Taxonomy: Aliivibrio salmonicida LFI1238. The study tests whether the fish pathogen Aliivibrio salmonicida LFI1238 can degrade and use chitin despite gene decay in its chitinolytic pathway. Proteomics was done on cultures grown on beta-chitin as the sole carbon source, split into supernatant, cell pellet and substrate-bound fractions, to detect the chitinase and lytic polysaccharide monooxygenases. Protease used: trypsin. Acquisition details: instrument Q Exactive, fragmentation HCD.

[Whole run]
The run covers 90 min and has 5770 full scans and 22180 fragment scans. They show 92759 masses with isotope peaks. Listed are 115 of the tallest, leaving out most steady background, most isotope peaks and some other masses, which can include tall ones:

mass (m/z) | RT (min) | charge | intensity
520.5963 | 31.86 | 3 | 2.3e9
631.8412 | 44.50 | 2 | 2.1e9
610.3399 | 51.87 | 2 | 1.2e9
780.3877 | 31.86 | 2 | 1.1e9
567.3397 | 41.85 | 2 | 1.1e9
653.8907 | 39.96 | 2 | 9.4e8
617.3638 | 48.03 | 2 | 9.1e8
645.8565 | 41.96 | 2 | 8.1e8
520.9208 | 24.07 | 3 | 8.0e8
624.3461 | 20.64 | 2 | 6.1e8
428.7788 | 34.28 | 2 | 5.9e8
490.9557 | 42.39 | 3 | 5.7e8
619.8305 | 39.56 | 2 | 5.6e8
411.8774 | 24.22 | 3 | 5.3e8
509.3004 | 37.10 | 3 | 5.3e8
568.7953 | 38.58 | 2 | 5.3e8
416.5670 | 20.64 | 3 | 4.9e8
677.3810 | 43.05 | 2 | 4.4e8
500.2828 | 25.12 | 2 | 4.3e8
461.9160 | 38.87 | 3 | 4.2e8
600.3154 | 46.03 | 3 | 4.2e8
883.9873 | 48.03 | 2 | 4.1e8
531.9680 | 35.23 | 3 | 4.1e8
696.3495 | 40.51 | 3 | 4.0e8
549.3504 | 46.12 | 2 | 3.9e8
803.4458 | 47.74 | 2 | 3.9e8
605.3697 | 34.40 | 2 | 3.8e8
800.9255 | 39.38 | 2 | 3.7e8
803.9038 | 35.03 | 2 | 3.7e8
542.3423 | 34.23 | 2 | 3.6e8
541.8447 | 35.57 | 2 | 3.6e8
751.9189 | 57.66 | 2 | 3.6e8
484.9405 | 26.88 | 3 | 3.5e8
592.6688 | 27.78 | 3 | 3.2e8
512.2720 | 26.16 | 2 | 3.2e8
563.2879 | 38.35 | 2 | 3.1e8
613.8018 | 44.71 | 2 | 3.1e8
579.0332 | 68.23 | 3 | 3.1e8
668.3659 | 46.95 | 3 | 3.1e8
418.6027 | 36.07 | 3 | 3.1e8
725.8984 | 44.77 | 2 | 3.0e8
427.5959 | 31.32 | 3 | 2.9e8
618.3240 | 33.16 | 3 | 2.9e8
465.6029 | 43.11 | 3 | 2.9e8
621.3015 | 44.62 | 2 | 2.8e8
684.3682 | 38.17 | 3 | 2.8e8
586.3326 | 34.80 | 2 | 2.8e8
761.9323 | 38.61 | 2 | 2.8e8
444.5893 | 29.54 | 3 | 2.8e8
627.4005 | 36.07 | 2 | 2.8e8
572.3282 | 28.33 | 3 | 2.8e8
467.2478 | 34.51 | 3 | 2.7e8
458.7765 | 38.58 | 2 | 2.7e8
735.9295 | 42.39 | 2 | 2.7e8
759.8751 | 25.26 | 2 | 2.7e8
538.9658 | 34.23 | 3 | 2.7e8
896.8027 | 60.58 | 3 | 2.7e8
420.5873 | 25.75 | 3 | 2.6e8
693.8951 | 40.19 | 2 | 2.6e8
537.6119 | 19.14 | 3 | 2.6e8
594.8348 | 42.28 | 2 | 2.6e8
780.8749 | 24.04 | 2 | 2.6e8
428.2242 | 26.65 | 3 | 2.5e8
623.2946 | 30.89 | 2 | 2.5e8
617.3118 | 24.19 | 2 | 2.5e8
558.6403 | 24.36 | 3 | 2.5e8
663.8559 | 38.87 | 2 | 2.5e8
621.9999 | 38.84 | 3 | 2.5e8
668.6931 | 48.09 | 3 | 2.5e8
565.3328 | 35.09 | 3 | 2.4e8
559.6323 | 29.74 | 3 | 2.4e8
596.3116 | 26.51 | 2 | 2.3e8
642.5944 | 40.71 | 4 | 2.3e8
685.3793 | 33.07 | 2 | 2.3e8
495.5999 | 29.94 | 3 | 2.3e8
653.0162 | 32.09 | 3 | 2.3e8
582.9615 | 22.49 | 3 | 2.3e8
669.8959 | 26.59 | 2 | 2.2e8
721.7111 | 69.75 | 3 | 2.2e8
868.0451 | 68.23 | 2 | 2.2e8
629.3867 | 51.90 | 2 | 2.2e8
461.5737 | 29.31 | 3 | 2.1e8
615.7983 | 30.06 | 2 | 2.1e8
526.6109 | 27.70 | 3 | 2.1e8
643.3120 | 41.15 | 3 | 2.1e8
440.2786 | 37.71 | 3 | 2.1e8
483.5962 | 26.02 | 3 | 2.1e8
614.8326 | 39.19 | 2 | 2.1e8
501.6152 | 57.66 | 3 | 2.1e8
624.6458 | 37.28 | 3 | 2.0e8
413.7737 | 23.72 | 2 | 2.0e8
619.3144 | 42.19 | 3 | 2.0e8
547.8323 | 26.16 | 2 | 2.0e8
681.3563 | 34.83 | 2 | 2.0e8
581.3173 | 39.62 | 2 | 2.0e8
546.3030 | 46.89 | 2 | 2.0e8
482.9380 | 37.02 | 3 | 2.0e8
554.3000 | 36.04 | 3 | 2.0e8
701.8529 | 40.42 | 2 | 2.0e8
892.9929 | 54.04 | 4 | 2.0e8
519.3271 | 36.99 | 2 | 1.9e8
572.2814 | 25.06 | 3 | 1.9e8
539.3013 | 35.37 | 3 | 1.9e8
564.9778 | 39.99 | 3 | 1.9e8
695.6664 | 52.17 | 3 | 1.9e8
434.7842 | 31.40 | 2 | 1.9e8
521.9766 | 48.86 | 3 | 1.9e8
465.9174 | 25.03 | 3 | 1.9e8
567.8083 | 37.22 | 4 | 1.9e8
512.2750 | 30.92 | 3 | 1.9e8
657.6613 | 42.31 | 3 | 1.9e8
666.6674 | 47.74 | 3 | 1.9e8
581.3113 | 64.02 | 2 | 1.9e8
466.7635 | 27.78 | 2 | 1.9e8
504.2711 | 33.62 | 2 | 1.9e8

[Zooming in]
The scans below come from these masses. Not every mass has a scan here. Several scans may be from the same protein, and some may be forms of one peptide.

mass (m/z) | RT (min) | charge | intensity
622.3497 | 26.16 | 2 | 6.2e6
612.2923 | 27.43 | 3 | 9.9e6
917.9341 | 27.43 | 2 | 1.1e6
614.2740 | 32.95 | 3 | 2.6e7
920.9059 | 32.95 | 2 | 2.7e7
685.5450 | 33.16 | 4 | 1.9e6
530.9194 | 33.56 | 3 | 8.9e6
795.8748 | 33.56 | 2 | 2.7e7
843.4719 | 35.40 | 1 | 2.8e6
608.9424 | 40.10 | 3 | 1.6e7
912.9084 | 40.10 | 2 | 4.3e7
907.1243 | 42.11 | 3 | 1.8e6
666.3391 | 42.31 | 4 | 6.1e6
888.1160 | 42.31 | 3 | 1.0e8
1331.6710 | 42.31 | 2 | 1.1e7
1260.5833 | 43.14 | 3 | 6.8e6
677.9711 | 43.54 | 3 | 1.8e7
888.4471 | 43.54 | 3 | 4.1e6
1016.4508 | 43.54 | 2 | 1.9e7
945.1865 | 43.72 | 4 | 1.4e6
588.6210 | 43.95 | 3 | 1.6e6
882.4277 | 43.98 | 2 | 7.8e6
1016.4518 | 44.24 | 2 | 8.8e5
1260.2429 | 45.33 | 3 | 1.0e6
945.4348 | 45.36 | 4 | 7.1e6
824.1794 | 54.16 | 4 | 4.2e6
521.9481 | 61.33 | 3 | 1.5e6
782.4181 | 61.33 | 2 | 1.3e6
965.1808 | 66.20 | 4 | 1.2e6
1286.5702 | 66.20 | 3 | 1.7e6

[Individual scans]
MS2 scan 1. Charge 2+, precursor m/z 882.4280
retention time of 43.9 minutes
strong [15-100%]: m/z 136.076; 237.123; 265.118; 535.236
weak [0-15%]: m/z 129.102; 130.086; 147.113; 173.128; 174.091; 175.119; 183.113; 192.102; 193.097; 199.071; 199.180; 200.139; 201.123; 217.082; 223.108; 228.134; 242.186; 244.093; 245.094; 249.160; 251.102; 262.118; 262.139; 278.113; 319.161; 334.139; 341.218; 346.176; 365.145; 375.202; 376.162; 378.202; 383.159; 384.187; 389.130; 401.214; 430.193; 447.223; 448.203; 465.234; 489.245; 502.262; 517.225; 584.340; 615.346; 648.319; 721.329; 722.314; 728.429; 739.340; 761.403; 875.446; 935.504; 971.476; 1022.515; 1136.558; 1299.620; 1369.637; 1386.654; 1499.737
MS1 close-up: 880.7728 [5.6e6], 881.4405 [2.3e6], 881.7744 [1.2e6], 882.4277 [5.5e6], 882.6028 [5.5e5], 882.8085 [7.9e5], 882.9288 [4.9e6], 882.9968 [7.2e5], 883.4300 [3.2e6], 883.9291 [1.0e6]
Peaks accounted for:
147.113: y1
262.139: y2
319.161: y3
448.203: y4
535.236: y5
648.319: y6
761.403: y7
875.446: y8
1022.515: y9
1136.558: y10
1299.620: y11
1386.654: y12
1499.737: y13
265.118: b2
378.202: b3
465.234: b4
129.102: y1-H2O
130.086: y1-NH3
430.193: y4-H2O
517.225: y5-H2O
1369.637: y12-NH3
447.223: b4-H2O
237.123: a2
173.128: IS-CO internal
183.113: IS-H2O internal
199.071: SE-H2O internal
200.139: NL-CO internal
201.123: IS internal
217.082: SE internal
223.108: SY-CO internal
228.134: NL internal
251.102: SY internal
262.118: NF internal
278.113: YN internal
341.218: NLI internal
365.145: SYN internal
375.202: FNL internal
376.162: NFN internal
389.130: SEGD internal
489.245: NFNL internal
136.076: immonium Y
Leading candidate: TYISYNFNLISEGDK - near certain, 99%
Protein: Major outer membrane protein OmpU (ompU, B6END2)

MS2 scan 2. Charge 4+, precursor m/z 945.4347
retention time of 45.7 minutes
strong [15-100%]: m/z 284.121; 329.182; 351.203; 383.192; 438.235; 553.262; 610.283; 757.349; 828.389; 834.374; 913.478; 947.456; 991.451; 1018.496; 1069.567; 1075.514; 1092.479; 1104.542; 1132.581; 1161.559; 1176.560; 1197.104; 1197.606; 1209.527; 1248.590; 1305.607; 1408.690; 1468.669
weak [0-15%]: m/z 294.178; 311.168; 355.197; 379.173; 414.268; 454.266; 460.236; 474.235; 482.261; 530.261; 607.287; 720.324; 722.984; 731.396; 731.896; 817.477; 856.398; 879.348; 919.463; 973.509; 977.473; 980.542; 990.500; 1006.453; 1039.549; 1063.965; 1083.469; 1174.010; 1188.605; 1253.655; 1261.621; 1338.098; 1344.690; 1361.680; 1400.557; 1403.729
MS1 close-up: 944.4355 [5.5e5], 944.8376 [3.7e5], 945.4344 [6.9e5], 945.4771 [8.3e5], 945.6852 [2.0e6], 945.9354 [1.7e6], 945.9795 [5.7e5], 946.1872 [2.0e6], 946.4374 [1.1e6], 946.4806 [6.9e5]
Peaks accounted for:
294.178: y2
351.203: y3
438.235: y4
553.262: y5
610.283: y6
757.349: y7
828.389: y8
991.451: y9
1104.542: y10
1161.559: y11
1248.590: y12
1361.680: y13
720.324: b6
834.374: b7
947.456: b8
474.235: b8²⁺
1018.496: b9
1075.514: b10
1176.560: b11
1305.607: b12
1468.669: b13
856.398: b15²⁺
1006.453: b18²⁺
1063.965: b19²⁺
1092.479: b20²⁺
1174.010: b21²⁺
1209.527: b22²⁺
1338.098: b25²⁺
1083.469: b20-H2O²⁺
919.463: a8
990.500: a9
329.182: ALSG internal
Leading candidate: FADRTENLAGTEYKDN(deam)GQDGYALSGIYAFGDSGFK - very likely, 90% or FADRTENLAGTEYKDNGQ(deam)DGYALSGIYAFGDSGFK - long shot, 10%
Protein: Major outer membrane protein OmpU (ompU, B6END2)

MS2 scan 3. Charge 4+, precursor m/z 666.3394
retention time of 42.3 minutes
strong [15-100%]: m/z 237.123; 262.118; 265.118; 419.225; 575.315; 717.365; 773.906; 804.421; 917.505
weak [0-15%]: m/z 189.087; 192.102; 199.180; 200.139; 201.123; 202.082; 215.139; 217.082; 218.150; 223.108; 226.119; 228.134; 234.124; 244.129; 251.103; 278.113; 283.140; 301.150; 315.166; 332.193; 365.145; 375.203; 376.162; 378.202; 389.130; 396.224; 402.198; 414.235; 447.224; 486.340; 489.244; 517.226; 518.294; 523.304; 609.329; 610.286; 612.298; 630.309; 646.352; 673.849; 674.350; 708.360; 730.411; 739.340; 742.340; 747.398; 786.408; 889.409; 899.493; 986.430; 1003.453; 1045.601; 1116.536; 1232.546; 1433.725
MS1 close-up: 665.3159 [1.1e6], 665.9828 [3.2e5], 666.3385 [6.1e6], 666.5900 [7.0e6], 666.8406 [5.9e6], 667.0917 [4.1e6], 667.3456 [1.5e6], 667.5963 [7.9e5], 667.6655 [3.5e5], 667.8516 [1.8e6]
Compared with scan 1, the neutral mass is about 898.49 Da heavier. Recurring here: that scan's b2 and b3. Shifted by that mass: scan 1's y1 to 1045.601 (y11 here), y5 to 1433.725 (y15 here).
Peaks accounted for:
218.150: y2
332.193: y3
419.225: y4
518.294: y5
575.315: y6
646.352: y7
747.398: y8
804.421: y9
917.505: y10
1045.601: y11
523.304: y11²⁺
609.329: y13²⁺
673.849: y14²⁺
1433.725: y15
717.365: y15²⁺
773.906: y16²⁺
265.118: b2
378.202: b3
742.340: b6
889.409: b7
1003.453: b8
1116.536: b9
200.139: y2-H2O
201.123: y2-NH3
315.166: y3-NH3
402.198: y4-NH3
786.408: y9-H2O
899.493: y10-H2O
708.360: y15-H2O²⁺
447.224: b4-H2O
610.286: b5-H2O
986.430: b8-NH3
237.123: a2
189.087: SE-CO internal
202.082: SN internal
217.082: SE internal
223.108: SY-CO internal
228.134: NL internal
234.124: NF-CO internal
244.129: DK internal
251.103: SY internal
262.118: NF internal
278.113: YN internal
301.150: GDK internal
365.145: SYN internal
375.203: FNL internal
376.162: NFN internal
389.130: SEGD internal
414.235: GDKL internal
489.244: NFNL internal
674.350: y14²⁺ 13C
Leading candidate: TYISYNFNLISEGDKLGTAGVSNAK - near certain, 99%
Protein: Major outer membrane protein OmpU (ompU, B6END2)

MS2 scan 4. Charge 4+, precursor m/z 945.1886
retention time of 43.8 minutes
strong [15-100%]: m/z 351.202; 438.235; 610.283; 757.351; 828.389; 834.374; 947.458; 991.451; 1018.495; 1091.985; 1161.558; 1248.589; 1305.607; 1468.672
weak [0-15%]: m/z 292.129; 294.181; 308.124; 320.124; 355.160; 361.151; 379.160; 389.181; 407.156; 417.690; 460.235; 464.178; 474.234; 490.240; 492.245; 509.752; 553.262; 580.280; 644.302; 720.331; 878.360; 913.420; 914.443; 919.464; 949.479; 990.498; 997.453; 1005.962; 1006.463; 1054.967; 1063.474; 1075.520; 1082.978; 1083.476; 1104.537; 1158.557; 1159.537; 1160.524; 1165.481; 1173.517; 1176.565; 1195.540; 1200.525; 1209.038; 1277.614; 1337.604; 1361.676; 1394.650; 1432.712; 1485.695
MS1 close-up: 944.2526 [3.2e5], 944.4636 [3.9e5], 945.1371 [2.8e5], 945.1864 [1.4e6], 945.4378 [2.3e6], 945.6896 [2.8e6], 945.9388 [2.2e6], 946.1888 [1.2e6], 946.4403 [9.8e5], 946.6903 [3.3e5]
Compared with scan 2, this peptide measures about 0.98 Da lighter. Shared peaks include that scan's y6, y7, y8, y9, y10, y11, y12 and y13. Shifted by that mass, divided by the ion's charge: that scan's b18²⁺ to 1005.962, b19²⁺ to 1063.474, b20²⁺ to 1091.985, b21²⁺ to 1173.517, b22²⁺ to 1209.038.
Peaks accounted for:
294.181: y2
351.202: y3
438.235: y4
553.262: y5
610.283: y6
757.351: y7
828.389: y8
991.451: y9
1104.537: y10
1161.558: y11
1248.589: y12
1361.676: y13
1432.712: y14
490.240: b4
720.331: b6
834.374: b7
417.690: b7²⁺
947.458: b8
474.234: b8²⁺
1018.495: b9
509.752: b9²⁺
1075.520: b10
1176.565: b11
1305.607: b12
1468.672: b13
913.420: b16²⁺
1005.962: b18²⁺
1063.474: b19²⁺
1091.985: b20²⁺
1173.517: b21²⁺
1209.038: b22²⁺
1337.604: b25²⁺
1158.557: b11-H2O
1159.537: b11-NH3
644.302: b12-H2O²⁺
997.453: b18-NH3²⁺
1054.967: b19-NH3²⁺
1082.978: b20-H2O²⁺
1083.476: b20-NH3²⁺
1200.525: b22-NH3²⁺
919.464: a8
990.498: a9
1277.614: a12
292.129: GYA internal
320.124: FGD internal
407.156: DGYA internal
464.178: QDGY internal
1006.463: b18²⁺ 13C
Leading candidate: FADRTENLAGTEYKDNGQDGYALSGIYAFGDSGFK - near certain, 99%
Protein: Major outer membrane protein OmpU (ompU, B6END2)

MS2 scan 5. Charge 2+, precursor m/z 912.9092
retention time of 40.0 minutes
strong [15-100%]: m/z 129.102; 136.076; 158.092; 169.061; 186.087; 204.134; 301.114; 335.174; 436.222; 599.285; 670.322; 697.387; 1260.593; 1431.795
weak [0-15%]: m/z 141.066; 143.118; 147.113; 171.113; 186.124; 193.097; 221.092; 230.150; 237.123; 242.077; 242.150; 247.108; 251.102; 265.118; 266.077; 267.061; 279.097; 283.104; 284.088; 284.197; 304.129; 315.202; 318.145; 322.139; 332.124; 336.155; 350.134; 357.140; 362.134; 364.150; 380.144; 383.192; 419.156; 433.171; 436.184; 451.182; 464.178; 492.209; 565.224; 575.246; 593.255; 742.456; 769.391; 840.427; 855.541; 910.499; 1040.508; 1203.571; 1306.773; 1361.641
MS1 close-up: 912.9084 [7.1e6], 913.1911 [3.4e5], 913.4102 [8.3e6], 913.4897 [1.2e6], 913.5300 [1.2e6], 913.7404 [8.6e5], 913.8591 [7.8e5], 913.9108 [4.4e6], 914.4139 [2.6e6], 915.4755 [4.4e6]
Peaks accounted for:
147.113: y1
204.134: y2
335.174: y3
436.222: y4
599.285: y5
670.322: y6
769.391: y7
840.427: y8
1040.508: y10
1203.571: y11
1260.593: y12
1361.641: y13
186.087: b2
301.114: b3
464.178: b4
565.224: b5
129.102: y1-H2O
186.124: y2-H2O
318.145: y3-NH3
169.061: b2-NH3
283.104: b3-H2O
284.088: b3-NH3
158.092: a2
436.184: a4
143.118: AV-CO internal
171.113: AV internal
193.097: GY-CO internal
221.092: GY internal
237.123: YT-CO internal
242.150: AAV internal
247.108: YT-H2O internal
251.102: DY-CO internal
265.118: YT internal
279.097: DY internal
304.129: YTG-H2O internal
322.139: YTG internal
336.155: AYT internal
350.134: ADY internal
362.134: DYT-H2O internal
364.150: YEA internal
380.144: DYT internal
451.182: ADYT internal
136.076: immonium Y
Leading candidate: NADYTGYEAAVAYTMGK - near certain, 99%
Protein: Major outer membrane protein OmpU (ompU, B6END2)

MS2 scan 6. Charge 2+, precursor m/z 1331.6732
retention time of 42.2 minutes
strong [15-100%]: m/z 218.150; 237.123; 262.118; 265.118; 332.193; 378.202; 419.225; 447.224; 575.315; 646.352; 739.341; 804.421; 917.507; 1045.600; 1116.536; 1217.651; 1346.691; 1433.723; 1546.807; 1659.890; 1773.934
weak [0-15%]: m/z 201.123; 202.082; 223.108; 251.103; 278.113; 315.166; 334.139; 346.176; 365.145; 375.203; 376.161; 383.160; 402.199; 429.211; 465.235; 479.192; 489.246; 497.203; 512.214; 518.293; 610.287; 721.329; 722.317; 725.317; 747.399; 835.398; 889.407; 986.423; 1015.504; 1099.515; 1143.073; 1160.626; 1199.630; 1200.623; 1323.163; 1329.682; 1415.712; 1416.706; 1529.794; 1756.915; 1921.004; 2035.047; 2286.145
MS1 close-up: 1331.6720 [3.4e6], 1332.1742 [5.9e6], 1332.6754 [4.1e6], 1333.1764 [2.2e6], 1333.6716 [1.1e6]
The same neutral mass as scan 3, at another charge and at about the same time. Recurring here: that scan's y5, y6, y7, y8, y9, y10, y11 and y15.
Peaks accounted for:
218.150: y2
332.193: y3
419.225: y4
518.293: y5
575.315: y6
646.352: y7
747.399: y8
804.421: y9
917.507: y10
1045.600: y11
1160.626: y12
1217.651: y13
1346.691: y14
1433.723: y15
1546.807: y16
1659.890: y17
1773.934: y18
1921.004: y19
2035.047: y20
1143.073: y22²⁺
265.118: b2
378.202: b3
465.235: b4
889.407: b7
1116.536: b9
201.123: y2-NH3
315.166: y3-NH3
402.199: y4-NH3
1200.623: y13-NH3
1415.712: y15-H2O
1416.706: y15-NH3
1529.794: y16-NH3
1756.915: y18-NH3
447.224: b4-H2O
610.287: b5-H2O
725.317: b6-NH3
986.423: b8-NH3
1099.515: b9-NH3
237.123: a2
1323.163: prec-NH3²⁺
202.082: SN internal
223.108: SY-CO internal
251.103: SY internal
262.118: NF internal
278.113: YN internal
365.145: SYN internal
375.203: FNL internal
376.161: NFN internal
489.246: NFNL internal
512.214: SYNF internal
Leading candidate: TYISYNFNLISEGDKLGTAGVSNAK - near certain, 99%
Protein: Major outer membrane protein OmpU (ompU, B6END2)

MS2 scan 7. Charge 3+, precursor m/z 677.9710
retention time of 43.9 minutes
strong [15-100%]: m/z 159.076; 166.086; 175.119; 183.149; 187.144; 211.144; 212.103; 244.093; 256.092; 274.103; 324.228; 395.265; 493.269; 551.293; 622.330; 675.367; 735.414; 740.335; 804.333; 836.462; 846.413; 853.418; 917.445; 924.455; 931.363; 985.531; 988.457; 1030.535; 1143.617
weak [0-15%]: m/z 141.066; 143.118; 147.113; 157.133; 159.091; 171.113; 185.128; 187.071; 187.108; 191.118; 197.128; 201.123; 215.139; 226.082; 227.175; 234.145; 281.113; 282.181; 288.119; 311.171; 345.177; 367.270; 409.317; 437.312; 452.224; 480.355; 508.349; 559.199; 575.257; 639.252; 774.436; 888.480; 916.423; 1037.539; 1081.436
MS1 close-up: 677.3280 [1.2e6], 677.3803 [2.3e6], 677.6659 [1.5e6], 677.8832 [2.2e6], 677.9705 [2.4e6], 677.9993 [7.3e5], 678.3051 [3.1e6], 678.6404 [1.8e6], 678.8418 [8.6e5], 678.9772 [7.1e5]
Peaks accounted for:
166.086: y1
281.113: y2
804.333: y6
988.457: y8
159.076: b2
274.103: b3
931.363: b9
740.335: y6-CH4SO
853.418: y7-CH4SO
924.455: y8-CH4SO
1037.539: y9-CH4SO
141.066: b2-H2O
256.092: b3-H2O
Leading candidate: ASDVDAENELALGM(ox)RYDF - very likely, 90%
Protein: Major outer membrane protein OmpU (ompU, B6END2)
Likely interfering peptide: LPLLAPMSEVAGR (2+), giving y1 175.119, b2 211.144, b3 324.228, b4 437.312, b5 508.349, y8 846.413, y9 917.445, y10 1030.535, y11 1143.617

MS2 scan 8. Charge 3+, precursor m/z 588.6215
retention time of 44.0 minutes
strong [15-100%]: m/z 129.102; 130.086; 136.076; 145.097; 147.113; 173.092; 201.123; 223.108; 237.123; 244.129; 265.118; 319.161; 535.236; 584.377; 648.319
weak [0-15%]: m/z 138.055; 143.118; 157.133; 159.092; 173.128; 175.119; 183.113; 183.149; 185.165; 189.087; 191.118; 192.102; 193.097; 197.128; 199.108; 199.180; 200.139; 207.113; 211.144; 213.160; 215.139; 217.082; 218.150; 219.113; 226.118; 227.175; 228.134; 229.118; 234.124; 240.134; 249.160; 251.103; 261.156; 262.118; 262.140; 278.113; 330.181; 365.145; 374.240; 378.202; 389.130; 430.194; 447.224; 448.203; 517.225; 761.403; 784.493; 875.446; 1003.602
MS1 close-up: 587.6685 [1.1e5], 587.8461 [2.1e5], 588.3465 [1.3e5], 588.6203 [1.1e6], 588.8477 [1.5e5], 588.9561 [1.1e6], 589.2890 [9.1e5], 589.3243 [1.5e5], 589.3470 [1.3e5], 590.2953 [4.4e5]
Same neutral mass as scan 1, at another charge and at about the same time. The peaks in common include scan 1's y1, y2, y3, y4, y5, y6, y7 and y8.
Peaks accounted for:
147.113: y1
262.140: y2
319.161: y3
448.203: y4
535.236: y5
648.319: y6
761.403: y7
875.446: y8
265.118: b2
378.202: b3
129.102: y1-H2O
130.086: y1-NH3
244.129: y2-H2O
430.194: y4-H2O
517.225: y5-H2O
447.224: b4-H2O
237.123: a2
173.128: IS-CO internal
183.113: IS-H2O internal
189.087: SE-CO internal
199.180: LI-CO internal
200.139: NL-CO internal
201.123: IS internal
217.082: SE internal
223.108: SY-CO internal
227.175: LI internal
228.134: NL internal
234.124: NF-CO internal
251.103: SY internal
262.118: NF internal
278.113: YN internal
365.145: SYN internal
389.130: SEGD internal
136.076: immonium Y
Leading candidate: TYISYNFNLISEGDK - near certain, 99%
Protein: Major outer membrane protein OmpU (ompU, B6END2)

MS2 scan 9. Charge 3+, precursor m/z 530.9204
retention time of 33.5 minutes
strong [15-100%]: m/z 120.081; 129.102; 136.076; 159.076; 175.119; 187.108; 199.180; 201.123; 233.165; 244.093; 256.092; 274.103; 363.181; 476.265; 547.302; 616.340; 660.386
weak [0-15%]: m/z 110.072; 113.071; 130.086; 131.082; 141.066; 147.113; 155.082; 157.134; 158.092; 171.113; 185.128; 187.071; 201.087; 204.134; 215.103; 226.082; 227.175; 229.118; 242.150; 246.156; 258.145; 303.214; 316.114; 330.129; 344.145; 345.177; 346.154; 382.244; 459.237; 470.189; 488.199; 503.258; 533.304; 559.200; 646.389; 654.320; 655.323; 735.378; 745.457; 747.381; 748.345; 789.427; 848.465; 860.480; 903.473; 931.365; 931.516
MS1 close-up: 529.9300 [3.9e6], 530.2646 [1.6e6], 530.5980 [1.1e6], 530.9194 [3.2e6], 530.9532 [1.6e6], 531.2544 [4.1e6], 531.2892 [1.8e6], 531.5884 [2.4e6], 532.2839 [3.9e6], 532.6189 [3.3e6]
Relative to scan 7, the neutral mass is about 441.15 Da lighter. Shared peaks include that scan's b2, b3 and b9. Moved by the same mass: that scan's y6 to 363.181 (y3 here), y8 to 547.302 (y5 here).
Peaks accounted for:
175.119: y1
363.181: y3
476.265: y4
547.302: y5
660.386: y6
789.427: y7
903.473: y8
159.076: b2
274.103: b3
488.199: b5
931.365: b9
158.092: y1-NH3
346.154: y3-NH3
459.237: y4-NH3
141.066: b2-H2O
256.092: b3-H2O
470.189: b5-H2O
131.082: a2
157.134: LA-CO internal
171.113: LG internal
185.128: LA internal
187.071: DA internal
187.108: DV-CO internal
201.087: AE internal
215.103: DV internal
226.082: EN-H2O internal
242.150: ALG internal
244.093: EN internal
316.114: DAE internal
330.129: DVD internal
Leading candidate: ASDVDAENELALGMR - near certain, 99%
Protein: Major outer membrane protein OmpU (ompU, B6END2)

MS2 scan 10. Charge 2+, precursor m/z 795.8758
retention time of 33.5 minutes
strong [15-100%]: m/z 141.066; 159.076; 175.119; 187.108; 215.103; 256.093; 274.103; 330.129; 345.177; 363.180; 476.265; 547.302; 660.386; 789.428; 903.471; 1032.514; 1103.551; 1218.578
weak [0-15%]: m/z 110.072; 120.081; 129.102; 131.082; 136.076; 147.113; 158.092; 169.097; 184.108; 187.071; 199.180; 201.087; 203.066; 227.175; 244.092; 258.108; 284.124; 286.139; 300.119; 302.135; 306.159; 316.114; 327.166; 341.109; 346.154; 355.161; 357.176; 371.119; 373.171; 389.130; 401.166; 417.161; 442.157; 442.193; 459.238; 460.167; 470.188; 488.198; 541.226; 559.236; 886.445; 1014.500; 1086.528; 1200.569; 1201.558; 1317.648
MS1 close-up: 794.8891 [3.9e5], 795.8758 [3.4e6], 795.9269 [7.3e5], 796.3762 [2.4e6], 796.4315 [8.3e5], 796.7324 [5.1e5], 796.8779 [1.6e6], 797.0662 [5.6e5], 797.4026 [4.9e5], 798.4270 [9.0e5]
The same neutral mass as scan 9, at another charge and at about the same time. Recurring here: that scan's b5, y1, y3, y4, y5, y6, y7 and y8.
Peaks accounted for:
175.119: y1
306.159: y2
363.180: y3
476.265: y4
547.302: y5
660.386: y6
789.428: y7
903.471: y8
1032.514: y9
1103.551: y10
1218.578: y11
1317.648: y12
159.076: b2
274.103: b3
373.171: b4
488.198: b5
559.236: b6
158.092: y1-NH3
346.154: y3-NH3
459.238: y4-NH3
886.445: y8-NH3
1014.500: y9-H2O
1086.528: y10-NH3
1200.569: y11-H2O
1201.558: y11-NH3
141.066: b2-H2O
256.093: b3-H2O
355.161: b4-H2O
470.188: b5-H2O
541.226: b6-H2O
131.082: a2
345.177: a4
187.071: DA internal
187.108: DV-CO internal
201.087: AE internal
203.066: SD internal
215.103: DV internal
244.092: EN internal
284.124: SDV-H2O internal
286.139: VDA internal
302.135: SDV internal
316.114: DAE internal
330.129: DVD internal
357.176: NEL internal
401.166: DVDA internal
417.161: SDVD internal
Leading candidate: ASDVDAENELALGMR - near certain, 99%
Protein: Major outer membrane protein OmpU (ompU, B6END2)

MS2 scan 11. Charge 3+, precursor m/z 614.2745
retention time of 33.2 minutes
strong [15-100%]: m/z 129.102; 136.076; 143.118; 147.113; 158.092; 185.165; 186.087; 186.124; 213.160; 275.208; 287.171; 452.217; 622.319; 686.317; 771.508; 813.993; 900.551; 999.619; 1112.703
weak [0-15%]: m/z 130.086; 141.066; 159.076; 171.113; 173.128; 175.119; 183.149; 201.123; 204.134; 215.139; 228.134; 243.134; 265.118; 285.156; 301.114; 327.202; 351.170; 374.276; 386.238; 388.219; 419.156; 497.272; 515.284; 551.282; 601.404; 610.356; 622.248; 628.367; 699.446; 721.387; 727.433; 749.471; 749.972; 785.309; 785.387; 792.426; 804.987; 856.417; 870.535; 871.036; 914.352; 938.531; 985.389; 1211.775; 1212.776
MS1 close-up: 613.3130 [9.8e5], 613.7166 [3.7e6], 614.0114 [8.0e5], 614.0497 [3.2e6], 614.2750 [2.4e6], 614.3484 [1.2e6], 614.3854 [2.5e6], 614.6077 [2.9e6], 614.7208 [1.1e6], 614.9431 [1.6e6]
Against scan 5, this peptide measures about 16.00 Da heavier. Shared peaks include that scan's b2, b3, y1 and y2. Moved by the same mass: that scan's y3 to 351.170, y4 to 452.217, y6 to 686.317, y7 to 785.387, y8 to 856.417.
Peaks accounted for:
147.113: y1
204.134: y2
351.170: y3
452.217: y4
686.317: y6
785.387: y7
856.417: y8
186.087: b2
301.114: b3
622.248: b6
785.309: b7
914.352: b8
985.389: b9
129.102: y1-H2O
130.086: y1-NH3
186.124: y2-H2O
287.171: y3-CH4SO
388.219: y4-CH4SO
551.282: y5-CH4SO
622.319: y6-CH4SO
721.387: y7-CH4SO
792.426: y8-CH4SO
158.092: a2
136.076: immonium Y
Leading candidate: NADYTGYEAAVAYTM(ox)GK - near certain, 99%
Protein: Major outer membrane protein OmpU (ompU, B6END2)
Likely interfering peptide: VLETGKVIVEGINLVKK (3+), giving b2 213.160, y2 275.208, y3 374.276, y5 601.404, b6 628.367, b7 727.433, y7 771.508, y8 900.551, y9 999.619, y10 1112.703, y11 1211.775

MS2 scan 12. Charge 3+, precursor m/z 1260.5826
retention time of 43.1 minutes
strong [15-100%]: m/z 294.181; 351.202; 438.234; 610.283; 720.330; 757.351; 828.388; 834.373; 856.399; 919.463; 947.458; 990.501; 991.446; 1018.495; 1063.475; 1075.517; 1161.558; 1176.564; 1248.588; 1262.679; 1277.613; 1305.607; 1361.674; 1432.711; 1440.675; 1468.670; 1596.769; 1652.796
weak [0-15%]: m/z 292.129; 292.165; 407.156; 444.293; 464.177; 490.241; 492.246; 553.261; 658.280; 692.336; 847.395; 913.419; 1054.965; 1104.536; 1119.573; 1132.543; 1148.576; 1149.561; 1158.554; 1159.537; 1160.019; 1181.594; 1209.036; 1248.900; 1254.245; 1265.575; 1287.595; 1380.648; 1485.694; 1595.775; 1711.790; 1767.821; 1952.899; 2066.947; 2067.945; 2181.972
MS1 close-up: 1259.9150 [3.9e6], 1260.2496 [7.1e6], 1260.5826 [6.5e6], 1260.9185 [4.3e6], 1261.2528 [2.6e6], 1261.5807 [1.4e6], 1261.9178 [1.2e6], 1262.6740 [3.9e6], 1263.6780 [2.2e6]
Peaks accounted for:
294.181: y2
351.202: y3
438.234: y4
553.261: y5
610.283: y6
757.351: y7
828.388: y8
991.446: y9
1104.536: y10
1161.558: y11
1248.588: y12
1361.674: y13
1432.711: y14
1595.775: y15
1652.796: y16
1767.821: y17
1952.899: y19
2066.947: y20
2181.972: y21
490.241: b4
720.330: b6
834.373: b7
947.458: b8
1018.495: b9
1075.517: b10
1176.564: b11
1305.607: b12
1468.670: b13
1596.769: b14
1711.790: b15
856.399: b15²⁺
913.419: b16²⁺
1063.475: b19²⁺
1209.036: b22²⁺
1265.575: b23²⁺
1158.554: b11-H2O
1159.537: b11-NH3
1287.595: b12-H2O
847.395: b15-H2O²⁺
1054.965: b19-NH3²⁺
692.336: a6
919.463: a8
990.501: a9
1148.576: a11
1277.613: a12
1440.675: a13
1254.245: prec-NH3³⁺
292.129: GYA internal
292.165: YK internal
407.156: DGYA internal
464.177: QDGY internal
2067.945: y20 13C
Leading candidate: FADRTENLAGTEYKDNGQDGYALSGIYAFGDSGFK selected as M+2 - near certain, 99%
Protein: Major outer membrane protein OmpU (ompU, B6END2)

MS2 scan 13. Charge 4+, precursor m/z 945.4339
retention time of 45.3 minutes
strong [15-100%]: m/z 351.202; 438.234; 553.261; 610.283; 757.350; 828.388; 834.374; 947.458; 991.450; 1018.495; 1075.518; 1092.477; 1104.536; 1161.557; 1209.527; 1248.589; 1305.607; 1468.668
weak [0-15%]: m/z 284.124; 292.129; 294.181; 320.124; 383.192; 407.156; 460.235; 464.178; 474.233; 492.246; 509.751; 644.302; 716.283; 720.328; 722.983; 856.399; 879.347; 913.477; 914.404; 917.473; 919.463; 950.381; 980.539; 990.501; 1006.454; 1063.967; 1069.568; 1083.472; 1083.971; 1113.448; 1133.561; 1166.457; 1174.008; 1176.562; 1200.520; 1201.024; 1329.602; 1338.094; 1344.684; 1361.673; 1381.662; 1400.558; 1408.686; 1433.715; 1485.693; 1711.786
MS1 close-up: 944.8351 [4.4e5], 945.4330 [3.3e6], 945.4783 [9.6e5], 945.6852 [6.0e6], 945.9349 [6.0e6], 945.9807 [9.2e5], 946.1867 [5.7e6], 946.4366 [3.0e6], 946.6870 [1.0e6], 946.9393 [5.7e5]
The same precursor as scan 2 and at about the same time. Recurring here: that scan's y6, y7, y8, y9, y10, y11, y12 and y13.
Peaks accounted for:
294.181: y2
351.202: y3
438.234: y4
553.261: y5
610.283: y6
757.350: y7
828.388: y8
991.450: y9
1104.536: y10
1161.557: y11
1248.589: y12
1361.673: y13
720.328: b6
834.374: b7
947.458: b8
474.233: b8²⁺
1018.495: b9
509.751: b9²⁺
1075.518: b10
1176.562: b11
1305.607: b12
1468.668: b13
1711.786: b15
856.399: b15²⁺
1006.454: b18²⁺
1063.967: b19²⁺
1092.477: b20²⁺
1174.008: b21²⁺
1209.527: b22²⁺
1338.094: b25²⁺
644.302: b12-H2O²⁺
1083.472: b20-H2O²⁺
1083.971: b20-NH3²⁺
1200.520: b22-H2O²⁺
1201.024: b22-NH3²⁺
919.463: a8
990.501: a9
292.129: GYA internal
320.124: FGD internal
407.156: DGYA internal
464.178: QDGY internal
Leading candidate: FADRTENLAGTEYKDN(deam)GQDGYALSGIYAFGDSGFK - very likely, 90% or FADRTENLAGTEYKDNGQ(deam)DGYALSGIYAFGDSGFK - long shot, 10%
Protein: Major outer membrane protein OmpU (ompU, B6END2)

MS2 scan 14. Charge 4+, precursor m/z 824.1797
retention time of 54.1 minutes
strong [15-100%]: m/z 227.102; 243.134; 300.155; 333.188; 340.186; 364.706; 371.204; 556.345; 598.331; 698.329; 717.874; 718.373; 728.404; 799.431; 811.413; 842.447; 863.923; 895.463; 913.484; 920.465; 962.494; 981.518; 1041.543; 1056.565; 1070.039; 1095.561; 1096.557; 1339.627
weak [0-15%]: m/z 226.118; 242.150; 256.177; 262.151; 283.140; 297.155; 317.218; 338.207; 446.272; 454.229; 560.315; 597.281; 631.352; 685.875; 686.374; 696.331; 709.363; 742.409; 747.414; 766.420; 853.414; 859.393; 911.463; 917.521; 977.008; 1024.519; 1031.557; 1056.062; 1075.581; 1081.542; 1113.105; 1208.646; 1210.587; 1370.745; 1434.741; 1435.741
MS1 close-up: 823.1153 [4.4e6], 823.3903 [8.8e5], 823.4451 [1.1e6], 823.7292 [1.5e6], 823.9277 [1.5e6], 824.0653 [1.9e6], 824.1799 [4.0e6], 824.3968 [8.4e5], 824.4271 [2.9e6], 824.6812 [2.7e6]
Peaks accounted for: none
Leading candidate: no confident match
Part of the spectrum fits: VIPELNGLLTGM(ox)AFR (2+), giving y5 597.281, y6 698.329, y7 811.413, y9 981.518, y10 1095.561, y11 1208.646, y13 1434.741

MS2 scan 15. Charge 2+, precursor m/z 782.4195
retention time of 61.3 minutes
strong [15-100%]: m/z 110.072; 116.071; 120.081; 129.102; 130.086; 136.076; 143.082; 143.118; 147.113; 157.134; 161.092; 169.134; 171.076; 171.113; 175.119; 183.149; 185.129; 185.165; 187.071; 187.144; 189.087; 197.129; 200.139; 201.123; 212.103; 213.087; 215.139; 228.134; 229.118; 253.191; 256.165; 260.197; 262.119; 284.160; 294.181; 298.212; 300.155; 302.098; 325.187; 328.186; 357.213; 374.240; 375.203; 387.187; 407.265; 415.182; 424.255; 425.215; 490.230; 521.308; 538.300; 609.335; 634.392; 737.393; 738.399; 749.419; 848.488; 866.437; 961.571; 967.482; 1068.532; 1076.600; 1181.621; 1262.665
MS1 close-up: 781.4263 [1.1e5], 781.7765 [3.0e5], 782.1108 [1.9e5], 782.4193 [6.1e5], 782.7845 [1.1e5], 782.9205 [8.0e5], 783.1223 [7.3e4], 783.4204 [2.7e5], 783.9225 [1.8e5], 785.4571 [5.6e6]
Peaks accounted for:
147.113: y1
260.197: y2
374.240: y3
521.308: y4
634.392: y5
749.419: y6
848.488: y7
961.571: y8
1076.600: y9
1262.665: y11
189.087: b2
129.102: y1-H2O
130.086: y1-NH3
357.213: y3-NH3
171.076: b2-H2O
284.160: b3-H2O
161.092: a2
300.155: IGE internal
302.098: GED internal
328.186: DIV internal
375.203: IFN internal
415.182: IGED internal
490.230: DIFN internal
120.081: immonium F
Leading candidate: STIGEDIVDIFNIK - near certain, 99%
Protein: Flavodoxin (fldB, B6EMW7)

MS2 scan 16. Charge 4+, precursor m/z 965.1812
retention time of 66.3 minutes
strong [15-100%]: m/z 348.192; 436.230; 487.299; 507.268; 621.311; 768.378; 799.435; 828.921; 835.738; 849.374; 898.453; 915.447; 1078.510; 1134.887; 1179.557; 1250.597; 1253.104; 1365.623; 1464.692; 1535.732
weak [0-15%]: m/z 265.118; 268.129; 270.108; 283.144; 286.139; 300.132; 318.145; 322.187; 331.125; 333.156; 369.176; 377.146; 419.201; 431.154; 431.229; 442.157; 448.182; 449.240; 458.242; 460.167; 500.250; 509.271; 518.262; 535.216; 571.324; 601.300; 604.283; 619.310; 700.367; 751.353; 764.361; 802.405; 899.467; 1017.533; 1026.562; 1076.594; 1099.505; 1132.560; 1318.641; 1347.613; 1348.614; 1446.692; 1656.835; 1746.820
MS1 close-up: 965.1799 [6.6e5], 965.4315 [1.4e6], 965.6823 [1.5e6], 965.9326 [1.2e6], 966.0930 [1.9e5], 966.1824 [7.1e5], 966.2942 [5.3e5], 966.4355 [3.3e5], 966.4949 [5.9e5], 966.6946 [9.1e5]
Peaks accounted for:
322.187: y2
436.230: y3
507.268: y4
621.311: y5
768.378: y6
915.447: y7
1078.510: y8
1179.557: y9
1250.597: y10
1365.623: y11
1464.692: y12
1535.732: y13
348.192: b3
449.240: b4
1099.505: b10
419.201: y3-NH3
604.283: y5-NH3
751.353: y6-NH3
1347.613: y11-H2O
1446.692: y12-H2O
431.229: b4-H2O
518.262: b5-H2O
619.310: b6-H2O
265.118: TY internal
286.139: AVD internal
300.132: NNA internal
331.125: TND internal
333.156: NFA internal
377.146: DNF internal
448.182: ADNF internal
460.167: ETND internal
1348.614: y11-H2O 13C
Leading candidate: TVFTSTYNNAETNDETSADNFAVDATYFFNANFR - very likely, 90%
Protein: Major outer membrane protein OmpU (ompU, B6END2)

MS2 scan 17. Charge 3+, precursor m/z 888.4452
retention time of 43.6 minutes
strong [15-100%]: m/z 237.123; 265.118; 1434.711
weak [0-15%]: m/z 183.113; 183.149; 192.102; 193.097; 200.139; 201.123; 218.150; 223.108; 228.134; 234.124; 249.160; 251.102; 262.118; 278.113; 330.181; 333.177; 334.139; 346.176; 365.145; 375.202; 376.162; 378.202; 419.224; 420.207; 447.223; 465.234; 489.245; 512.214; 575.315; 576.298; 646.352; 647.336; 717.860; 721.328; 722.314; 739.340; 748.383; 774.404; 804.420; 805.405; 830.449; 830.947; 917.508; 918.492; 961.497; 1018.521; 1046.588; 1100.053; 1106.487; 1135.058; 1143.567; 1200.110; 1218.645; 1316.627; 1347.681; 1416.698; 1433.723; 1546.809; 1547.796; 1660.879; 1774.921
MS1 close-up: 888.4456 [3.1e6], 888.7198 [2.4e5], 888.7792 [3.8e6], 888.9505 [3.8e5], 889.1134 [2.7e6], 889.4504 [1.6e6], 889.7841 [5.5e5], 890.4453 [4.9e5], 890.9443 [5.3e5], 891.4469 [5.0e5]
Against scan 6, this peptide measures about 0.98 Da heavier. Recurring here: scan 6's b2, b3, b4 and y2. Moved by the same mass: scan 6's y3 to 333.177, y4 to 420.207, y6 to 576.298, y7 to 647.336, y8 to 748.383.
Peaks accounted for:
218.150: y2
333.177: y3
420.207: y4
576.298: y6
647.336: y7
748.383: y8
805.405: y9
918.492: y10
1046.588: y11
1218.645: y13
1347.681: y14
1434.711: y15
717.860: y15²⁺
1547.796: y16
774.404: y16²⁺
1660.879: y17
830.947: y17²⁺
1774.921: y18
961.497: y19²⁺
1018.521: y20²⁺
1100.053: y21²⁺
1143.567: y22²⁺
1200.110: y23²⁺
265.118: b2
378.202: b3
465.234: b4
200.139: y2-H2O
201.123: y2-NH3
1416.698: y15-H2O
1135.058: y22-NH3²⁺
447.223: b4-H2O
237.123: a2
223.108: SY-CO internal
228.134: NL internal
234.124: NF-CO internal
251.102: SY internal
262.118: NF internal
278.113: YN internal
365.145: SYN internal
375.202: FNL internal
376.162: NFN internal
489.245: NFNL internal
512.214: SYNF internal
Leading candidate: TYISYNFNLISEGDKLGTAGVSN(deam)AK - near certain, 99%
Protein: Major outer membrane protein OmpU (ompU, B6END2)

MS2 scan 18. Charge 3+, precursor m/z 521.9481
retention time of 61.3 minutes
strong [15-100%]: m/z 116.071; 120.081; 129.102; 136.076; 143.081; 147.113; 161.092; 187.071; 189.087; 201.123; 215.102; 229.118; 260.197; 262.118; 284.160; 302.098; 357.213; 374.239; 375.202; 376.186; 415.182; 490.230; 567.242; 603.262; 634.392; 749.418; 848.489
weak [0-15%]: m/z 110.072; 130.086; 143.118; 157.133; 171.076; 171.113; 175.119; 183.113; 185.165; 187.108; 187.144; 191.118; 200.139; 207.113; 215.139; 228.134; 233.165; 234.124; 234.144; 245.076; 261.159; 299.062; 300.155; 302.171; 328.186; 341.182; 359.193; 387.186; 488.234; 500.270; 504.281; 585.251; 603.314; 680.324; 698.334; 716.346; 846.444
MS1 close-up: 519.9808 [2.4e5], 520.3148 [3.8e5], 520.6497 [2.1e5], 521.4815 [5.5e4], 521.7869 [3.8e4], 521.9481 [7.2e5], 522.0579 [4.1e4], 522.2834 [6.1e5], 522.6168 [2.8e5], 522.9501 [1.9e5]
The same neutral mass as scan 15, in a different charge state and at about the same time. Recurring here: that scan's b2, y1, y2, y3, y5, y6 and y7.
Peaks accounted for:
147.113: y1
260.197: y2
374.239: y3
261.159: y4²⁺
634.392: y5
749.418: y6
848.489: y7
189.087: b2
302.171: b3
359.193: b4
488.234: b5
603.262: b6
716.346: b7
129.102: y1-H2O
130.086: y1-NH3
357.213: y3-NH3
504.281: y4-NH3
171.076: b2-H2O
284.160: b3-H2O
341.182: b4-H2O
585.251: b6-H2O
698.334: b7-H2O
161.092: a2
143.118: IG-CO internal
171.113: IG internal
187.071: GE internal
187.108: VD-CO internal
187.144: TI-CO internal
200.139: NI-CO internal
201.123: DI-CO internal
215.102: VD internal
215.139: TI internal
228.134: NI internal
229.118: DI internal
234.124: FN-CO internal
245.076: ED internal
262.118: FN internal
300.155: IGE internal
302.098: GED internal
328.186: DIV internal
375.202: IFN internal
376.186: DIF internal
415.182: IGED internal
490.230: DIFN internal
120.081: immonium F
Leading candidate: STIGEDIVDIFNIK - near certain, 99%
Protein: Flavodoxin (fldB, B6EMW7)

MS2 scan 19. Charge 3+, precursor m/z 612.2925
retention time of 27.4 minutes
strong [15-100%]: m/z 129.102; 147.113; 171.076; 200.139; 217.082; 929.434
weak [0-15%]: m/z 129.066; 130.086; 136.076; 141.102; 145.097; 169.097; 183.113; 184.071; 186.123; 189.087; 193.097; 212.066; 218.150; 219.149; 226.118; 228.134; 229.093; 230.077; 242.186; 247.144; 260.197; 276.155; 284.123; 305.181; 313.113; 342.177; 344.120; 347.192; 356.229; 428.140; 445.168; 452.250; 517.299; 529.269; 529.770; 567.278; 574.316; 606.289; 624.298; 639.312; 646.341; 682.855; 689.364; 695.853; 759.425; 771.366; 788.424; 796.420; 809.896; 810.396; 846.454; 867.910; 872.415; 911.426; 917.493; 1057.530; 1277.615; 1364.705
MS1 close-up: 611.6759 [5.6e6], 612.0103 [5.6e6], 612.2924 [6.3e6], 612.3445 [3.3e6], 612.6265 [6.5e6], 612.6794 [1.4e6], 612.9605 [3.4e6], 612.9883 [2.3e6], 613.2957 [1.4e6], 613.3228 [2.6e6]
Peaks accounted for:
147.113: y1
218.150: y2
305.181: y3
452.250: y4
567.278: y5
624.298: y6
771.366: y7
872.415: y8
929.434: y9
1057.530: y10
529.269: y10²⁺
1277.615: y12
639.312: y12²⁺
695.853: y13²⁺
809.896: y15²⁺
217.082: b2
445.168: b4
606.289: b11²⁺
129.102: y1-H2O
130.086: y1-NH3
200.139: y2-H2O
911.426: y9-H2O
313.113: b3-H2O
428.140: b4-NH3
189.087: a2
342.177: NNL internal
344.120: DNN internal
136.076: immonium Y
529.770: y10²⁺ 13C
810.396: y15²⁺ 13C
Leading candidate: TDNNLGYKGTFGDFSAK - near certain, 99%
Protein: Major outer membrane protein OmpU (ompU, B6END2)

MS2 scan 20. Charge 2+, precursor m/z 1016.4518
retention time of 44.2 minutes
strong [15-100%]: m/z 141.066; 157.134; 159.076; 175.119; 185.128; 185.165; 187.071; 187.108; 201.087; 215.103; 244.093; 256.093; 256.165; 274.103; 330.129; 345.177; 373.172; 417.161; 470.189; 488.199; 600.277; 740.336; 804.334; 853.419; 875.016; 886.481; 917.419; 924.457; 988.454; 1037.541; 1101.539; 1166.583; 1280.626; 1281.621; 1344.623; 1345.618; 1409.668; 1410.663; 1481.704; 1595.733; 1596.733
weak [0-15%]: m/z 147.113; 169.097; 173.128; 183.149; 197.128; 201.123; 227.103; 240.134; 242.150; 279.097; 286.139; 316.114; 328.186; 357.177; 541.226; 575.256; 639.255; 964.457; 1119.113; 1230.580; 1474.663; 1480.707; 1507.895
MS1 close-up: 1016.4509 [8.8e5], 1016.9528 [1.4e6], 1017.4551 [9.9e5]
Same neutral mass as scan 7, at another charge and at about the same time. Recurring here: scan 7's b2, b3, y6 and y8.
Peaks accounted for:
600.277: y4
804.334: y6
917.419: y7
988.454: y8
1101.539: y9
1230.580: y10
1344.623: y11
159.076: b2
274.103: b3
373.172: b4
488.199: b5
740.336: y6-CH4SO
853.419: y7-CH4SO
924.457: y8-CH4SO
1037.541: y9-CH4SO
1166.583: y10-CH4SO
1280.626: y11-CH4SO
1409.668: y12-CH4SO
1480.707: y13-CH4SO
1595.733: y14-CH4SO
141.066: b2-H2O
256.093: b3-H2O
470.189: b5-H2O
541.226: b6-H2O
345.177: a4
242.150: ALG internal
286.139: VDA internal
316.114: DAE internal
330.129: DVD internal
357.177: NEL internal
417.161: SDVD internal
1281.621: y11-CH4SO 13C
1345.618: y11 13C
1410.663: y12-CH4SO 13C
1481.704: y13-CH4SO 13C
1596.733: y14-CH4SO 13C
Leading candidate: ASDVDAENELALGM(ox)RYDF - near certain, 99%
Protein: Major outer membrane protein OmpU (ompU, B6END2)

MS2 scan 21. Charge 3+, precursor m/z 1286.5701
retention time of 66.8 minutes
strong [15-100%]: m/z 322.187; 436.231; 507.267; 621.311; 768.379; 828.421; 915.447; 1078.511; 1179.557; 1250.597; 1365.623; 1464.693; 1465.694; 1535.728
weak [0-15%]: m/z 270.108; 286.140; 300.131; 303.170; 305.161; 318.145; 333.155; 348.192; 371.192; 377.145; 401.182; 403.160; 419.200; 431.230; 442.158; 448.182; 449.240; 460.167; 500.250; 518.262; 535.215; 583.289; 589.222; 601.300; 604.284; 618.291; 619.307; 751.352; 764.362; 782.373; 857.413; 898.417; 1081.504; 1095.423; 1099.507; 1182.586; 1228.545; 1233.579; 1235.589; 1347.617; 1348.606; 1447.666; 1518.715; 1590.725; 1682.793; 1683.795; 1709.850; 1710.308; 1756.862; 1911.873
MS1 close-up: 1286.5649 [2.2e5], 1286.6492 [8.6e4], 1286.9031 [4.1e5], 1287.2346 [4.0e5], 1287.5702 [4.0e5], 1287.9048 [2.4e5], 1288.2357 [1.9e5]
The same neutral mass as scan 16, in a different charge state and at about the same time. Shared peaks include scan 16's y6, y7, y8, y9, y10, y11, y12 and y13.
Peaks accounted for:
322.187: y2
436.231: y3
507.267: y4
621.311: y5
768.379: y6
915.447: y7
1078.511: y8
1179.557: y9
1250.597: y10
1365.623: y11
1464.693: y12
1535.728: y13
1682.793: y14
1911.873: y16
348.192: b3
449.240: b4
1099.507: b10
1228.545: b11
305.161: y2-NH3
419.200: y3-NH3
604.284: y5-NH3
751.352: y6-NH3
898.417: y7-NH3
1233.579: y10-NH3
1347.617: y11-H2O
1348.606: y11-NH3
1447.666: y12-NH3
431.230: b4-H2O
518.262: b5-H2O
619.307: b6-H2O
782.373: b7-H2O
1081.504: b10-H2O
286.140: AVD internal
300.131: NNA internal
333.155: NFA internal
377.145: DNF internal
448.182: ADNF internal
460.167: ETND internal
1465.694: y12 13C
1683.795: y14 13C
Leading candidate: TVFTSTYNNAETNDETSADNFAVDATYFFNANFR - near certain, 99%
Protein: Major outer membrane protein OmpU (ompU, B6END2)

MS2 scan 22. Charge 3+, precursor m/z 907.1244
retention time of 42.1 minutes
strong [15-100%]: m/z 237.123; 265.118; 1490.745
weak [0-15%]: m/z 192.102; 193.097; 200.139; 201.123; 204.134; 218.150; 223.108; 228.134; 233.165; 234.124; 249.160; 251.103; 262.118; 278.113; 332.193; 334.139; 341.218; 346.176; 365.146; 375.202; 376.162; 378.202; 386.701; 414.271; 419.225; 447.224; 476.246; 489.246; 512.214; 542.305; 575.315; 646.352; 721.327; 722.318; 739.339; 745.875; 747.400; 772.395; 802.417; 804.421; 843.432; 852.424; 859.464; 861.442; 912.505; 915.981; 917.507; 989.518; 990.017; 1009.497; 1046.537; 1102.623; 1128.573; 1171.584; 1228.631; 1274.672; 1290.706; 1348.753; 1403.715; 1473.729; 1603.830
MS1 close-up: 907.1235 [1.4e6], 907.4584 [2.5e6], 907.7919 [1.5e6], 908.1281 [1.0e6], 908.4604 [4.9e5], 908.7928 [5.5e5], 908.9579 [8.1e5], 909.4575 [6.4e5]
Relative to scan 6, this peptide measures about 57.02 Da heavier. Shared peaks include that scan's y2, y3, y4, y6, y7, y8, y9 and y10. Shifted by that mass: scan 6's y11 to 1102.623, y13 to 1274.672, y14 to 1403.715, y15 to 1490.745, y16 to 1603.830.
Peaks accounted for:
218.150: y2
332.193: y3
419.225: y4
575.315: y6
646.352: y7
747.400: y8
804.421: y9
917.507: y10
1102.623: y11
1274.672: y13
1403.715: y14
1490.745: y15
745.875: y15²⁺
1603.830: y16
802.417: y16²⁺
915.981: y18²⁺
989.518: y19²⁺
1046.537: y20²⁺
1171.584: y22²⁺
265.118: b2
378.202: b3
200.139: y2-H2O
201.123: y2-NH3
1473.729: y15-NH3
447.224: b4-H2O
237.123: a2
223.108: SY-CO internal
228.134: NL internal
234.124: NF-CO internal
251.103: SY internal
262.118: NF internal
278.113: YN internal
341.218: NLI internal
365.146: SYN internal
375.202: FNL internal
376.162: NFN internal
489.246: NFNL internal
512.214: SYNF internal
990.017: y19²⁺ 13C
Leading candidate: TYISYNFNLISEGDK(cam)LGTAGVSNAK - very likely, 90%
Protein: Major outer membrane protein OmpU (ompU, B6END2)

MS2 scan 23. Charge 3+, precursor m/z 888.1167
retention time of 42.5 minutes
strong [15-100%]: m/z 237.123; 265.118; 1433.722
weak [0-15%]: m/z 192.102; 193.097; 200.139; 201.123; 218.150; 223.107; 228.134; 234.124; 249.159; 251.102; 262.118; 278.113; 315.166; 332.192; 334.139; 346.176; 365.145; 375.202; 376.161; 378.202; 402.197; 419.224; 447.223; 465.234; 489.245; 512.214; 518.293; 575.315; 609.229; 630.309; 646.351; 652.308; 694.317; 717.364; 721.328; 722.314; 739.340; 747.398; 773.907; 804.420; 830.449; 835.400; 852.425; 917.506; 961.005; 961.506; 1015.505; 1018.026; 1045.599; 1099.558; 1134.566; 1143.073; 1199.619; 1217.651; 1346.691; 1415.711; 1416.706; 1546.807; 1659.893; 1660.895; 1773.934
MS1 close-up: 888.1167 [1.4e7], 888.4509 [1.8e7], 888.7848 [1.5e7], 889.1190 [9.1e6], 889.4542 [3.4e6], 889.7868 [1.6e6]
Same neutral mass as scan 3, at another charge and at about the same time. The peaks in common include that scan's y7, y8, y9, y10, y11, y15, y15²⁺ and y16²⁺.
Peaks accounted for:
218.150: y2
332.192: y3
419.224: y4
518.293: y5
575.315: y6
646.351: y7
747.398: y8
804.420: y9
917.506: y10
1045.599: y11
1217.651: y13
1346.691: y14
1433.722: y15
717.364: y15²⁺
1546.807: y16
773.907: y16²⁺
1659.893: y17
830.449: y17²⁺
1773.934: y18
961.005: y19²⁺
1018.026: y20²⁺
1099.558: y21²⁺
1143.073: y22²⁺
1199.619: y23²⁺
265.118: b2
378.202: b3
465.234: b4
200.139: y2-H2O
201.123: y2-NH3
315.166: y3-NH3
402.197: y4-NH3
1415.711: y15-H2O
1416.706: y15-NH3
1134.566: y22-NH3²⁺
447.223: b4-H2O
237.123: a2
223.107: SY-CO internal
228.134: NL internal
234.124: NF-CO internal
251.102: SY internal
262.118: NF internal
278.113: YN internal
365.145: SYN internal
375.202: FNL internal
376.161: NFN internal
489.245: NFNL internal
512.214: SYNF internal
961.506: y19²⁺ 13C
1660.895: y17 13C
Leading candidate: TYISYNFNLISEGDKLGTAGVSNAK - near certain, 99%
Protein: Major outer membrane protein OmpU (ompU, B6END2)

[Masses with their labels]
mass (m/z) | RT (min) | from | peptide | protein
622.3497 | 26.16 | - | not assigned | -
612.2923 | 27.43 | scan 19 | TDNNLGYKGTFGDFSAK | ompU
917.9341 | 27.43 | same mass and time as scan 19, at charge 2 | TDNNLGYKGTFGDFSAK | ompU
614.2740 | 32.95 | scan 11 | NADYTGYEAAVAYTM(ox)GK | ompU
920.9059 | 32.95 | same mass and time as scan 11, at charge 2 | NADYTGYEAAVAYTM(ox)GK | ompU
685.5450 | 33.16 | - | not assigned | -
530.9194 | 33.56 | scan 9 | ASDVDAENELALGMR | ompU
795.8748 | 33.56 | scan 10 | ASDVDAENELALGMR | ompU
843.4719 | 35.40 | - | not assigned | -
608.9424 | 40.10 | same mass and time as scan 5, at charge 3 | NADYTGYEAAVAYTMGK | ompU
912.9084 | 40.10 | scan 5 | NADYTGYEAAVAYTMGK | ompU
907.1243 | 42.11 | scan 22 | TYISYNFNLISEGDK(cam)LGTAGVSNAK | ompU
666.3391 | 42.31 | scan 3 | TYISYNFNLISEGDKLGTAGVSNAK | ompU
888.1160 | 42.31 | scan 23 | TYISYNFNLISEGDKLGTAGVSNAK | ompU
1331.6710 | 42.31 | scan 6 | TYISYNFNLISEGDKLGTAGVSNAK | ompU
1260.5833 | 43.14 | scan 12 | FADRTENLAGTEYKDNGQDGYALSGIYAFGDSGFK selected as M+2 | ompU
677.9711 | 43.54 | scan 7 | ASDVDAENELALGM(ox)RYDF | ompU
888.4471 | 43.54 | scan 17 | TYISYNFNLISEGDKLGTAGVSN(deam)AK | ompU
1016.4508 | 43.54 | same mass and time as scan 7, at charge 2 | ASDVDAENELALGM(ox)RYDF | ompU
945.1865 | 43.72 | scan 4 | FADRTENLAGTEYKDNGQDGYALSGIYAFGDSGFK | ompU
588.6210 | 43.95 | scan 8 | TYISYNFNLISEGDK | ompU
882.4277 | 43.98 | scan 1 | TYISYNFNLISEGDK | ompU
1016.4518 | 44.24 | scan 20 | ASDVDAENELALGM(ox)RYDF | ompU
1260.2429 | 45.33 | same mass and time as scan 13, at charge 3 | FADRTENLAGTEYKDN(deam)GQDGYALSGIYAFGDSGFK (site uncertain) | ompU
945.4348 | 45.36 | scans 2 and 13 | FADRTENLAGTEYKDN(deam)GQDGYALSGIYAFGDSGFK (site uncertain) | ompU
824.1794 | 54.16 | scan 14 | not assigned | -
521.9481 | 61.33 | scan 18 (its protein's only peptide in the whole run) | STIGEDIVDIFNIK | fldB (rests on one peptide)
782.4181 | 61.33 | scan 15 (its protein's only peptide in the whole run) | STIGEDIVDIFNIK | fldB (rests on one peptide)
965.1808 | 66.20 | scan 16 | TVFTSTYNNAETNDETSADNFAVDATYFFNANFR | ompU
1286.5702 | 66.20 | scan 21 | TVFTSTYNNAETNDETSADNFAVDATYFFNANFR | ompU

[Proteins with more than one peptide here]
- Scans 1, 2, 3, 4, 5, 6, 7, 8, 9, 10, 11, 12, 13, 16, 17, 19, 20, 21, 22 and 23: 8 peptides of Major outer membrane protein OmpU (ompU, B6END2). These scans cover residues 145-161, 166-200 and 240-333 of its 333 residues.